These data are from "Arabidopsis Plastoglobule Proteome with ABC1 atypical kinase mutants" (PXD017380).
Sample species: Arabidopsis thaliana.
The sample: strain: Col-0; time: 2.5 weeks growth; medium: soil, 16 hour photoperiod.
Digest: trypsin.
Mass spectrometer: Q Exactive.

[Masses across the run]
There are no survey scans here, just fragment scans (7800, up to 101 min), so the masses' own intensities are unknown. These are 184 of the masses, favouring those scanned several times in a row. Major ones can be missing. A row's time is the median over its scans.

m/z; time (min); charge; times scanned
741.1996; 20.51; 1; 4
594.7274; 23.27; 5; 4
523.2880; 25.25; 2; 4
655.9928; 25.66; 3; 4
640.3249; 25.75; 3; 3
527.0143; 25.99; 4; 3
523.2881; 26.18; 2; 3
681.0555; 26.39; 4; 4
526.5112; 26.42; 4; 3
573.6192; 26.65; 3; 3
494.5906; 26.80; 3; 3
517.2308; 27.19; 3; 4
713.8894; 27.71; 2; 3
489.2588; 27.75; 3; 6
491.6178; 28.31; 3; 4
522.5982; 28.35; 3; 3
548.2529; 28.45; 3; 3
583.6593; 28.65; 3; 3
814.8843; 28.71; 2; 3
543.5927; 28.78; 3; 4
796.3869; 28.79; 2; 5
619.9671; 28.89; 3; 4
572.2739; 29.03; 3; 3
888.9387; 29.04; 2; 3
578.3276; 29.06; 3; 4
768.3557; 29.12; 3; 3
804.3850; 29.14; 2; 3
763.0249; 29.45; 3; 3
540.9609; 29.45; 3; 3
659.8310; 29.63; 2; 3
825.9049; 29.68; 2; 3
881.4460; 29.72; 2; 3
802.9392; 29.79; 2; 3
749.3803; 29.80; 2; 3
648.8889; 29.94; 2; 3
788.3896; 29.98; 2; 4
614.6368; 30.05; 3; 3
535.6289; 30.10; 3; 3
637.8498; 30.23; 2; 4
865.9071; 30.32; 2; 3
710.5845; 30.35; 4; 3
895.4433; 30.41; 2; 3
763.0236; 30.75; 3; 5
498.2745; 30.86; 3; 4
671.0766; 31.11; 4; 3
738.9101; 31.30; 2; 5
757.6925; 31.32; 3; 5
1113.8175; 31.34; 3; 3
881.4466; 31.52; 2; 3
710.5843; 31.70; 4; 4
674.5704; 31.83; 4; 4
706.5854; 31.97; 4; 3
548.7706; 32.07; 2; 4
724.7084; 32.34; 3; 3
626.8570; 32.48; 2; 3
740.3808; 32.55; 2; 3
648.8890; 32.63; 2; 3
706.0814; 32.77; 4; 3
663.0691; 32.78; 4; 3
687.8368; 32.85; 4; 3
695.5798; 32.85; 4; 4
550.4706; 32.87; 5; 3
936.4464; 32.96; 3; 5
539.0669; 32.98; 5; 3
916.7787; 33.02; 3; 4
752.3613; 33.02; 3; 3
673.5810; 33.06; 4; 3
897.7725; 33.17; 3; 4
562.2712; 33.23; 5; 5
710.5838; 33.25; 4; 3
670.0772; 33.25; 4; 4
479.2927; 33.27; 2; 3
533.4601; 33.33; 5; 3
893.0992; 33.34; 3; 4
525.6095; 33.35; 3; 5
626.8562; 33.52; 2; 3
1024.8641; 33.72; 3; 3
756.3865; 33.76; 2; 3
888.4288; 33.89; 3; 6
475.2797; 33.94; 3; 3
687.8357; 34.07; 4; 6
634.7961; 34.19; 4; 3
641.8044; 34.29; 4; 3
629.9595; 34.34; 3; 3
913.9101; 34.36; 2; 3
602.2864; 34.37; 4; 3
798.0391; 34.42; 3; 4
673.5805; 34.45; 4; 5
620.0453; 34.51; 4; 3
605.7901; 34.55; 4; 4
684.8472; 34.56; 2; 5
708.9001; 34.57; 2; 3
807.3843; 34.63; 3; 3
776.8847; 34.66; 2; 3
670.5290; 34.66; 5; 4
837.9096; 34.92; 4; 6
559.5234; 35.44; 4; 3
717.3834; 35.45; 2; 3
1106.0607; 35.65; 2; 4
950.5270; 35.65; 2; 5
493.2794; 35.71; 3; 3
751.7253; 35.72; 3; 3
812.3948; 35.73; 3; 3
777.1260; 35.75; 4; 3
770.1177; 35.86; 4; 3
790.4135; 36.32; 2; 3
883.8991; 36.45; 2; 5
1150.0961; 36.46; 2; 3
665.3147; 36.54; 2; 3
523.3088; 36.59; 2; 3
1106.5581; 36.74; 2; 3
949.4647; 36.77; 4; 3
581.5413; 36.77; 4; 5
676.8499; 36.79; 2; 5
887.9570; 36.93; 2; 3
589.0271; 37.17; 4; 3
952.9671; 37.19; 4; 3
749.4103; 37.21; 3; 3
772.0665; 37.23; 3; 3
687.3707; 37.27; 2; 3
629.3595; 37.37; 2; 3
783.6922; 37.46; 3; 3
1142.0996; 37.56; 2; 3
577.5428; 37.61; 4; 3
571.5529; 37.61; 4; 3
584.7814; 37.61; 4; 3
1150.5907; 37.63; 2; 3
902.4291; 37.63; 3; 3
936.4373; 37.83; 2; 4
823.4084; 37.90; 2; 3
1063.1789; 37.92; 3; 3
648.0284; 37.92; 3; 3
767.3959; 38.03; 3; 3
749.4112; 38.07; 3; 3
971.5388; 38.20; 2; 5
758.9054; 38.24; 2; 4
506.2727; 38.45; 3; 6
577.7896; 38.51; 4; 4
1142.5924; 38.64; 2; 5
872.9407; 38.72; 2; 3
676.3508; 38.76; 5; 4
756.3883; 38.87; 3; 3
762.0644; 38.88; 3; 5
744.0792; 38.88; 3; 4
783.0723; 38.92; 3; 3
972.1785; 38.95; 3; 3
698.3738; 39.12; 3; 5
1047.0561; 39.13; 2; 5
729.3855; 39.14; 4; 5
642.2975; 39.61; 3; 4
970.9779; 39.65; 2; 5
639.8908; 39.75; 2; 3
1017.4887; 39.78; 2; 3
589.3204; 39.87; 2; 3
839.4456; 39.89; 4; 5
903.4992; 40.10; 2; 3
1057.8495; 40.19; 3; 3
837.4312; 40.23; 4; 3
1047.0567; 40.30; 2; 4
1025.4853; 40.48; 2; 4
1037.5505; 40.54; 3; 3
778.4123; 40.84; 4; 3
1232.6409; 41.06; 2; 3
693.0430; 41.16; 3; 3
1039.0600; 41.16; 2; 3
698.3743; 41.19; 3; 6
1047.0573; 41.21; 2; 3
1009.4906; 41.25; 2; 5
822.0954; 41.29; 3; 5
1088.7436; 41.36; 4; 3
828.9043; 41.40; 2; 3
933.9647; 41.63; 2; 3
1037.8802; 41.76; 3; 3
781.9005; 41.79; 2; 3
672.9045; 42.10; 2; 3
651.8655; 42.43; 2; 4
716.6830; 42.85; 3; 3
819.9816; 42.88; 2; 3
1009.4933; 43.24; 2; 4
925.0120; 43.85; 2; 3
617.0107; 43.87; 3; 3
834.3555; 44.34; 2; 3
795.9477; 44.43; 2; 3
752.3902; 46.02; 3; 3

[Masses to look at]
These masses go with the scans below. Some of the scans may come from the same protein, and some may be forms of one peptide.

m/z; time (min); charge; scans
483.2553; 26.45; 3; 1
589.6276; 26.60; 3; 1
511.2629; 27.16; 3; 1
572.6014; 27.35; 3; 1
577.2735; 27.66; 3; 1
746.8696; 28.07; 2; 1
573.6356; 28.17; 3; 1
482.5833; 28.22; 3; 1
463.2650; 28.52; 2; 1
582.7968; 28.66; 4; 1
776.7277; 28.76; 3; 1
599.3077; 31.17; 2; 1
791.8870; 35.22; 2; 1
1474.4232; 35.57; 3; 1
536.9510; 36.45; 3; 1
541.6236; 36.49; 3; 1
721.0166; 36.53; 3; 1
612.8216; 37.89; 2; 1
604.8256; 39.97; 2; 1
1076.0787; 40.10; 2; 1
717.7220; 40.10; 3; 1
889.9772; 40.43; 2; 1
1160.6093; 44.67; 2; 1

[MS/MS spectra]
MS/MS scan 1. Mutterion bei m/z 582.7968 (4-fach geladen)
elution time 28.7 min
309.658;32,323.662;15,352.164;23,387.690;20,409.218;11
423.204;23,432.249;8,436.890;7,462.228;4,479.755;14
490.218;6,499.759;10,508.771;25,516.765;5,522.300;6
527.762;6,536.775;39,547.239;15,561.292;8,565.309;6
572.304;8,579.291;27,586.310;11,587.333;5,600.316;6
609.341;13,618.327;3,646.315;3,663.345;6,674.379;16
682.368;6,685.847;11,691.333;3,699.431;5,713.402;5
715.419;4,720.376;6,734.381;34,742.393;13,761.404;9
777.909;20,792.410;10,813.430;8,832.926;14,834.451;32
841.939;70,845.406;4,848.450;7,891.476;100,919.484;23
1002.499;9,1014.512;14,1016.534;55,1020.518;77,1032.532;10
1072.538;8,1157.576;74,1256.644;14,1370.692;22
Annotation: {"y3 +SFR": 409.22, "y4 +I": 522.30, "y5 +S": 609.34, "y7 +PQ": 834.45, "y8 +G": 891.48, "y9 +E": 1020.52, "y10 +H": 1157.58, "y10²⁺": 579.29, "y11 +V": 1256.64, "y12 +N": 1370.69, "y12²⁺": 685.85, "y13²⁺ +L": 742.39, "y14²⁺ +A": 777.91, "y15²⁺ +A": 813.43, "y16²⁺ +G": 841.94, "b5": 490.22, "b6 +G": 547.24, "b7 +V": 646.32, "b7²⁺": 323.66, "b8²⁺ +G": 352.16, "b9²⁺ +A": 387.69, "b10 +A": 845.41, "b10²⁺": 423.20, "b11²⁺ +L": 479.76, "b12 +N": 1072.54, "b12²⁺": 536.78, "b13²⁺ +V": 586.31, "b14³⁺ +H": 436.89, "y6-NH3": 720.38, "y9-H2O": 1002.50, "y16-H2O²⁺": 832.93, "b12-H2O²⁺": 527.76}
Proposed peptide: HGTGHGVGAALNVHEGPQSISFR (prob. 0.99)
From: Aminopeptidase P2 (APP2, Q8RY11)

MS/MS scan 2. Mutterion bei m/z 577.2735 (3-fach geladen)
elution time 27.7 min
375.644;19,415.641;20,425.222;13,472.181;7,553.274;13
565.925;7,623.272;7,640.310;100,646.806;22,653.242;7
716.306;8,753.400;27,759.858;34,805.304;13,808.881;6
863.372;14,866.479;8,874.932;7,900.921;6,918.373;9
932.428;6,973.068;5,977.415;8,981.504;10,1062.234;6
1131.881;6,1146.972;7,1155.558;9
Annotation: {"y3 +SYR": 425.22, "y4 +Q": 553.27, "y5 +S": 640.31, "y6 +I": 753.40, "y7 +L": 866.48, "y8 +D": 981.50, "y9 +C[+71.0371]": 1155.56, "y10²⁺ +H": 646.81, "y12²⁺ +PE": 759.86, "b8": 977.42, "y5-NH3": 623.27, "int(PEHC[+71.0371]D)": 653.24}
Proposed peptide: NPPEHC[+71.0371]DLISQSYR (prob. 0.90)
From: Methionine--tRNA ligase, chloroplastic/mitochondrial (OVA1, Q9M2T9)

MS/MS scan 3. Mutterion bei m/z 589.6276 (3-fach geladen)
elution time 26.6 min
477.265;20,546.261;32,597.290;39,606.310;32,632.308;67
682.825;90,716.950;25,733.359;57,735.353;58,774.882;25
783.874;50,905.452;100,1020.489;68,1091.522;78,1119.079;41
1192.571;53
Annotation: {"y7": 905.45, "y8 +D": 1020.49, "y9 +A": 1091.52, "y9²⁺": 546.26, "y10 +T": 1192.57, "y11²⁺ +A": 632.31, "y12²⁺ +T": 682.83, "y13²⁺ +T": 733.36, "y14²⁺ +T": 783.87, "y14-H2O²⁺": 774.88}
Proposed peptide: SLTTTATADAIEEC[+57.0215]RK (prob. 0.99)
From: a variant or close relative of Peroxisomal acyl-coenzyme A oxidase 1 (ACX1, O65202)

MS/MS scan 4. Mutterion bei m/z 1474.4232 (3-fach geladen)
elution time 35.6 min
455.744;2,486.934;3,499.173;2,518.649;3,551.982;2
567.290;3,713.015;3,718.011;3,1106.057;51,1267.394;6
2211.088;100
Annotation: {"y18": 2211.09, "y18²⁺": 1106.06}
Proposed peptide: AALDQNHLKQLEGSQFGFLLQMGTHQFSVM[+15.9949]FLHYILSR (prob. 0.30) or AALDQNHLKQLEGSQFGFLLQM[+15.9949]GTHQFSVMFLHYILSR (prob. 0.30)
The fragments leave the site open.
From: F12K21.5 (Q9LNM3), if the peptide is right

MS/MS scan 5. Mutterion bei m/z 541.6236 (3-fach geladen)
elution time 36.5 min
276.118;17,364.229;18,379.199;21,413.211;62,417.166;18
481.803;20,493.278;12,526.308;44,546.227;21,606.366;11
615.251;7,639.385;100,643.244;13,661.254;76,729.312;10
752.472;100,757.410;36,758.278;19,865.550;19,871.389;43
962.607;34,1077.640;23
Annotation: {"y3 +HEK": 413.21, "y4 +I": 526.31, "y5 +L": 639.39, "y6 +I": 752.47, "y7 +L": 865.55, "y8 +P": 962.61, "y8²⁺": 481.80, "y9 +D": 1077.64, "b4": 546.23, "b5 +D": 661.25, "b7 +PL": 871.39, "b5-H2O": 643.24, "int(LIHE)": 493.28}
Proposed peptide: C[+57.0215]E[+14.0157]LEDPLILIHEK (prob. 0.45) or C[+57.0215]ELE[+14.0157]DPLILIHEK (prob. 0.40)
The fragments leave the site open.
From: Chaperonin CPN60-like 1, mitochondrial (At2g33210, Q8L7B5)

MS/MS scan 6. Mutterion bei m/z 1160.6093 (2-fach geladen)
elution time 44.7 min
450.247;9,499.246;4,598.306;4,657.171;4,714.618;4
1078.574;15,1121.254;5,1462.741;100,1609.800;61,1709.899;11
Annotation: {"y4": 450.25, "y10": 1078.57, "y14": 1462.74, "y15 +F": 1609.80}
Proposed peptide: IALDQAVFPEGTPGFVLDGFAR (prob. 0.60)
From: Aminopeptidase P2 (APP2, Q8RY11), if the peptide is right

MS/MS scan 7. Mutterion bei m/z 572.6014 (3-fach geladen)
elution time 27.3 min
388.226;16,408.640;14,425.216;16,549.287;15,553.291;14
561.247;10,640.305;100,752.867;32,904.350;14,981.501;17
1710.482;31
Against scan 2, this peptide measures about 14.02 Da lighter. Recurring here: that scan's y3, y5 and y8.
Annotation: {"y3 +SYR": 425.22, "y5 +SQ": 640.31, "y8 +DLI": 981.50}
Proposed peptide: NPPEHC[+57.0215]DLISQSYR (prob. 0.60)
From: Methionine--tRNA ligase, chloroplastic/mitochondrial (OVA1, Q9M2T9), if the peptide is right

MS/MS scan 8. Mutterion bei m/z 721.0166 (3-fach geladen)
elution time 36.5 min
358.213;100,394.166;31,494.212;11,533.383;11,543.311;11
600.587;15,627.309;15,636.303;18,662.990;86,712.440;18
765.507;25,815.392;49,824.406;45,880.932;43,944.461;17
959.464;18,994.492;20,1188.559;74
Annotation: {"y3 +PNK": 358.21, "y5 +YD": 636.30, "y8 +HSV": 959.46, "y11 +SAA": 1188.56, "y15²⁺": 824.41, "y16²⁺ +L": 880.93, "y15-H2O²⁺": 815.39}
Proposed peptide: SSPELTNMLSAAHSVYDPNK (prob. 0.90)
From: hypothetical protein (AT9943_LOCUS14718, A0A7G2EZS6)

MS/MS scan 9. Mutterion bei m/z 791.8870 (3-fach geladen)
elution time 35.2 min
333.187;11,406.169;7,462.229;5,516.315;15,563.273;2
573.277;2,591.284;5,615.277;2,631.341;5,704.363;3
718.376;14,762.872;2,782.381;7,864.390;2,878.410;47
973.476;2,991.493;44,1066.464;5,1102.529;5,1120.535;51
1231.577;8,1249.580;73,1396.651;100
Annotation: no ion series assigned
Proposed peptide: none found

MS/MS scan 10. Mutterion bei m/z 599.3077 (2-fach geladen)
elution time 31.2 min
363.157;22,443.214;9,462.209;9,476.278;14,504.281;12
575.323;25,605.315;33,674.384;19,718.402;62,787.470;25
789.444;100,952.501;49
Annotation: {"y4": 476.28, "y5 +E": 605.32, "y6 +I": 718.40, "y7 +A": 789.44, "y8 +Y": 952.50, "int(AIEE)": 443.21}
Proposed peptide: SGTYAIEELSK (prob. 0.99)
From: hypothetical protein (AT9943_LOCUS14718, A0A7G2EZS6)

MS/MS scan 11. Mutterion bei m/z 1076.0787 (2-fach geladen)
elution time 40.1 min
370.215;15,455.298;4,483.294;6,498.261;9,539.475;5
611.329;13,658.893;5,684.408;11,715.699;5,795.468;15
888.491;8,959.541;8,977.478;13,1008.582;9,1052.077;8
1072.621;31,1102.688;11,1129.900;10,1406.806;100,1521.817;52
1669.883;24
Annotation: {"y4": 498.26, "y5 +I": 611.33, "y7 +AI": 795.47, "y9 +NV": 1008.58, "y13": 1406.81, "y14 +D": 1521.82, "b4": 370.22, "b5 +L": 483.29}
Proposed peptide: GAQLLM[+15.9949]DPSTLNVAIISTYK (prob. 0.90)
From: Aminopeptidase P2 (APP2, Q8RY11)

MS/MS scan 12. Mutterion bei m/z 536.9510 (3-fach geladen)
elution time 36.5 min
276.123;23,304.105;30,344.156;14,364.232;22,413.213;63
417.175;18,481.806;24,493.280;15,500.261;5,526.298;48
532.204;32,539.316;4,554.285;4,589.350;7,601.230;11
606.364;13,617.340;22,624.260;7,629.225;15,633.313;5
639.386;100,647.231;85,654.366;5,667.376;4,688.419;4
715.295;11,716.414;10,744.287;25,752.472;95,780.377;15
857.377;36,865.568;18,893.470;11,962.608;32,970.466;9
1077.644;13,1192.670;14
Annotation: {"y3 +HEK": 413.21, "y4 +I": 526.30, "y5 +L": 639.39, "y6 +I": 752.47, "y8 +PL": 962.61, "y8²⁺": 481.81, "y9 +D": 1077.64, "y9²⁺": 539.32, "b4": 532.20, "b5 +D": 647.23, "b6 +P": 744.29, "b7 +L": 857.38, "b8 +I": 970.47, "b5-H2O": 629.23, "int(LIH)": 364.23, "int(LIHE)": 493.28}
Proposed peptide: C[+57.0215]ELEDPLILIHEK (prob. 0.99)
From: Chaperonin CPN60-like 1, mitochondrial (At2g33210, Q8L7B5)

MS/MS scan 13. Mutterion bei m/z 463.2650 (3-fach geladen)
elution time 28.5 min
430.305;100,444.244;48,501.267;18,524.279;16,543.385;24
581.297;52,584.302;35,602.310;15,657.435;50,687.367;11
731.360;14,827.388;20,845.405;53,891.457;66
Annotation: {"y4": 430.31, "y5 +I": 543.39, "y6 +N": 657.44, "b4": 444.24, "b5 +G": 501.27, "b6 +T": 602.31, "b7 +E": 731.36, "b8 +N": 845.41, "b6-H2O": 584.30, "b8-H2O": 827.39}
Proposed peptide: SKLDGTENIALVK (prob. 0.99)
From: Monofunctional riboflavin biosynthesis protein RIBA 3, chloroplastic (RIBA3, Q9FN89)

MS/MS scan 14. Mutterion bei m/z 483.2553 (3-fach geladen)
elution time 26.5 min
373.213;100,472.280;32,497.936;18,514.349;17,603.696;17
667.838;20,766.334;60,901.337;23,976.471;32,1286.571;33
Annotation: {"y3 +PEK": 373.21, "y4 +V": 472.28, "y12²⁺": 667.84, "b7": 766.33, "b9 +PL": 976.47}
Proposed peptide: LVDHEDGPLVPEK (prob. 0.90)
From: Probable methyltransferase PMT2 (At1g26850, B9DFI7)

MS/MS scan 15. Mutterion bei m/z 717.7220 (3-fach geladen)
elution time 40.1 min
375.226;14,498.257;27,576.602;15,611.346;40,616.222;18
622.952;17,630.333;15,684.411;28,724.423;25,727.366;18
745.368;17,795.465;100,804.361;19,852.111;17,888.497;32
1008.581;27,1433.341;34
The same neutral mass as scan 11, in a different charge state and at about the same time. Recurring here: that scan's y4, y7 and y9.
Annotation: {"y4": 498.26, "y5 +I": 611.35, "y6 +I": 724.42, "y7 +A": 795.47, "y9 +NV": 1008.58, "b6": 630.33, "b7 +D": 745.37}
Proposed peptide: GAQLLM[+15.9949]DPSTLNVAIISTYK (prob. 0.90)
From: Aminopeptidase P2 (APP2, Q8RY11)

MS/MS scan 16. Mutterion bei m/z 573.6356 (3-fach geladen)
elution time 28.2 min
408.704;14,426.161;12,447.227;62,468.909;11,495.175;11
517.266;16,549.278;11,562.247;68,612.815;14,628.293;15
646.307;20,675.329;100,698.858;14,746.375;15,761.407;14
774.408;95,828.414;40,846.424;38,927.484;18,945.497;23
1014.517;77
Annotation: {"y5": 447.23, "y6 +D": 562.25, "y7 +L": 675.33, "y8 +V": 774.41, "b8": 846.42, "b9 +V": 945.50, "b8-H2O": 828.41, "b9-H2O": 927.48}
Proposed peptide: VTVSKDDTVVLDGAGDK (prob. 0.90)
From: Chaperonin CPN60-like 1, mitochondrial (At2g33210, Q8L7B5)

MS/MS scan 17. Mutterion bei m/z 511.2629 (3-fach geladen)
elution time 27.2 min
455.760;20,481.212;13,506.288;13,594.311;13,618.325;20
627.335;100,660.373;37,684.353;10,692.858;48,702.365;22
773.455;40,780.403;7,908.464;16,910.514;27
Annotation: {"y6": 660.37, "y7 +L": 773.46, "y8 +H": 910.51, "y8²⁺": 455.76, "y9²⁺ +T": 506.29, "y12²⁺ +GAN": 627.34, "y13²⁺ +M": 692.86, "y12-H2O²⁺": 618.33}
Proposed peptide: FMGANTHLSVQQAK (prob. 0.90)
From: Anthranilate phosphoribosyltransferase (At1g70570, F4I5H7)

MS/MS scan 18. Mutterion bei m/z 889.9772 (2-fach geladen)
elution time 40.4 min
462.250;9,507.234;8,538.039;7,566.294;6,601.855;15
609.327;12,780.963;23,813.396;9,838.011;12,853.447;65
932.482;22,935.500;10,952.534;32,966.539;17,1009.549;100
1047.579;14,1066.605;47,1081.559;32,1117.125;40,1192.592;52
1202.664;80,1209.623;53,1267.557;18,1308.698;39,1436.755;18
Annotation: {"y4": 462.25, "y5 +F": 609.33, "y7 +PF": 853.45, "y8 +L": 966.54, "y9 +D": 1081.56, "y10 +Q": 1209.62, "y11 +V": 1308.70, "y12 +Q": 1436.76, "b8": 813.40, "y10-NH3": 1192.59}
Proposed peptide: LGTAQVQDLPFFDTVK (prob. 0.99)
From: Glycine dehydrogenase (decarboxylating) 2, mitochondrial (GLDP2, O80988)

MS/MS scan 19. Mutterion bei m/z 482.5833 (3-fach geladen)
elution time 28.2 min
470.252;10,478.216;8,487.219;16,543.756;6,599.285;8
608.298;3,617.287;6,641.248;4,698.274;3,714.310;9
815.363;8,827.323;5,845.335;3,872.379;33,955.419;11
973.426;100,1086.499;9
Annotation: {"y5": 599.29, "y6 +D": 714.31, "y7 +T": 815.36, "y8 +G": 872.38, "y9 +T": 973.43, "y9²⁺": 487.22, "y10 +I": 1086.50, "y10²⁺": 543.76, "y11²⁺ +F": 617.29, "y9-H2O": 955.42, "y9-H2O²⁺": 478.22, "y11-H2O²⁺": 608.30}
Proposed peptide: VIFITGTDEHGEK (prob. 0.99)
From: Methionine--tRNA ligase, chloroplastic/mitochondrial (OVA1, Q9M2T9)

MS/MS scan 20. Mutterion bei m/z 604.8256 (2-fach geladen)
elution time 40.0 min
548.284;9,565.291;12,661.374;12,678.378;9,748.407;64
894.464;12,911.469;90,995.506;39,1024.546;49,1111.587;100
Annotation: {"y4": 548.28, "y5 +L": 661.37, "y6 +S": 748.41, "y7 +Y": 911.47, "y8 +L": 1024.55, "y9 +S": 1111.59}
Proposed peptide: PSLYSLIEMR (prob. 0.99)
From: Anthranilate phosphoribosyltransferase (At1g70570, F4I5H7)

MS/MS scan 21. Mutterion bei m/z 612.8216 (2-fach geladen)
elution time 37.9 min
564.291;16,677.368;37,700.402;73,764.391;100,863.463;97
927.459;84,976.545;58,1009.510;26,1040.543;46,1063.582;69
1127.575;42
Against scan 20, the neutral mass is about 15.99 Da heavier. Shifted by that mass: scan 20's y5 to 677.37, y6 to 764.39, y7 to 927.46, y8 to 1040.54, y9 to 1127.58.
Annotation: {"y5": 677.37, "y6 +S": 764.39, "y7 +Y": 927.46, "y8 +L": 1040.54, "y9 +S": 1127.58, "y6-CH4SO": 700.40, "y7-CH4SO": 863.46, "y8-CH4SO": 976.55, "y9-CH4SO": 1063.58}
Proposed peptide: PSLYSLIEM[+15.9949]R (prob. 0.99)
From: Anthranilate phosphoribosyltransferase (At1g70570, F4I5H7)

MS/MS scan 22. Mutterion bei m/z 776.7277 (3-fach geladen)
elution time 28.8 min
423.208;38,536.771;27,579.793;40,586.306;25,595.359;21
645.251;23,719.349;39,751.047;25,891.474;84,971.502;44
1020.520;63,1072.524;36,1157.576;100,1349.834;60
The same neutral mass as scan 1, in a different charge state and at about the same time. The peaks in common include that scan's b10²⁺, b12, b12²⁺, b13²⁺, y8, y9 and y10.
Annotation: {"y8": 891.47, "y9 +E": 1020.52, "y10 +H": 1157.58, "b10²⁺": 423.21, "b12 +LN": 1072.52, "b12²⁺": 536.77, "b13²⁺ +V": 586.31, "b15²⁺ +HE": 719.35}
Proposed peptide: HGTGHGVGAALNVHEGPQSISFR (prob. 0.60)
From: Aminopeptidase P2 (APP2, Q8RY11), if the peptide is right

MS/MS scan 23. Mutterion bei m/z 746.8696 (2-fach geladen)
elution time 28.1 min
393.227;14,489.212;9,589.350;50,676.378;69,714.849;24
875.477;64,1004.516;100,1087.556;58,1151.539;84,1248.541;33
Annotation: {"y3 +FAR": 393.23, "y5 +PV": 589.35, "y6 +S": 676.38, "y8 +QA": 875.48, "y9 +E": 1004.52, "y10 +M[+15.9949]": 1151.54, "b5": 489.21, "y10-CH4SO": 1087.56}
Proposed peptide: GGQVM[+15.9949]EQASPVFAR (prob. 0.90)
From: Methionine--tRNA ligase, chloroplastic/mitochondrial (OVA1, Q9M2T9)

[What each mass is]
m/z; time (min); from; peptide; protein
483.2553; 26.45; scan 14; LVDHEDGPLVPEK; At1g26850
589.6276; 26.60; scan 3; SLTTTATADAIEEC[+57.0215]RK; a variant or close relative of ACX1
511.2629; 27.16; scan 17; FMGANTHLSVQQAK; Anthranilate phosphoribosyltransferase (F4I5H7)
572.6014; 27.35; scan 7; NPPEHC[+57.0215]DLISQSYR (uncertain); OVA1, if the peptide is right
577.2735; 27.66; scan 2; NPPEHC[+71.0371]DLISQSYR; OVA1
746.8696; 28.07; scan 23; GGQVM[+15.9949]EQASPVFAR; OVA1
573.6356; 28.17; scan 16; VTVSKDDTVVLDGAGDK; At2g33210
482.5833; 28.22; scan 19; VIFITGTDEHGEK; OVA1
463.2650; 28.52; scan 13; SKLDGTENIALVK; RIBA3
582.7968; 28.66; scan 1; HGTGHGVGAALNVHEGPQSISFR; APP2
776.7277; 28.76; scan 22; HGTGHGVGAALNVHEGPQSISFR (uncertain); APP2, if the peptide is right
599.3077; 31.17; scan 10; SGTYAIEELSK; hypothetical protein (A0A7G2EZS6)
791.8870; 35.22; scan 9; no label; -
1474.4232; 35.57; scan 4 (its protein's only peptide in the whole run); AALDQNHLKQLEGSQFGFLLQMGTHQFSVM[+15.9949]FLHYILSR (only a guess); F12K21.5 (Q9LNM3), if the peptide is right (rests on one peptide)
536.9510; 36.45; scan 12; C[+57.0215]ELEDPLILIHEK; At2g33210
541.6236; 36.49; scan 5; C[+57.0215]E[+14.0157]LEDPLILIHEK (site uncertain); At2g33210
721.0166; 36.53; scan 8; SSPELTNMLSAAHSVYDPNK; hypothetical protein (A0A7G2EZS6)
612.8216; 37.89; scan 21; PSLYSLIEM[+15.9949]R; Anthranilate phosphoribosyltransferase (F4I5H7)
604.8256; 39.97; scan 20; PSLYSLIEMR; Anthranilate phosphoribosyltransferase (F4I5H7)
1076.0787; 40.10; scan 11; GAQLLM[+15.9949]DPSTLNVAIISTYK; APP2
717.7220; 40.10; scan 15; GAQLLM[+15.9949]DPSTLNVAIISTYK; APP2
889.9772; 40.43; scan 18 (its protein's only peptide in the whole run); LGTAQVQDLPFFDTVK; GLDP2 (rests on one peptide)
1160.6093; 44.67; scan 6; IALDQAVFPEGTPGFVLDGFAR (uncertain); APP2, if the peptide is right

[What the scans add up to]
- Scans 1, 11 and 15: 2 peptides of Aminopeptidase P2 (APP2, Q8RY11). These scans cover residues 346-365 and 576-598 of its 710 residues. Scans 6 and 22 may belong here too.
- Scans 2, 19 and 23: 3 peptides of Methionine--tRNA ligase, chloroplastic/mitochondrial (OVA1, Q9M2T9). These scans cover residues 109-121, 132-145 and 566-579 of its 616 residues. Scan 7 may belong here too.
- Scans 5, 12 and 16: 2 peptides of Chaperonin CPN60-like 1, mitochondrial (At2g33210, Q8L7B5). These scans cover residues 244-256 and 354-370 of its 585 residues.
- Scans 8 and 10: 2 peptides of hypothetical protein (AT9943_LOCUS14718, A0A7G2EZS6). These scans cover residues 313-323 and 817-836 of its 898 residues.
- Scans 17, 20 and 21: 2 peptides of Anthranilate phosphoribosyltransferase (At1g70570, F4I5H7). These scans cover residues 354-367 and 387-396 of its 632 residues.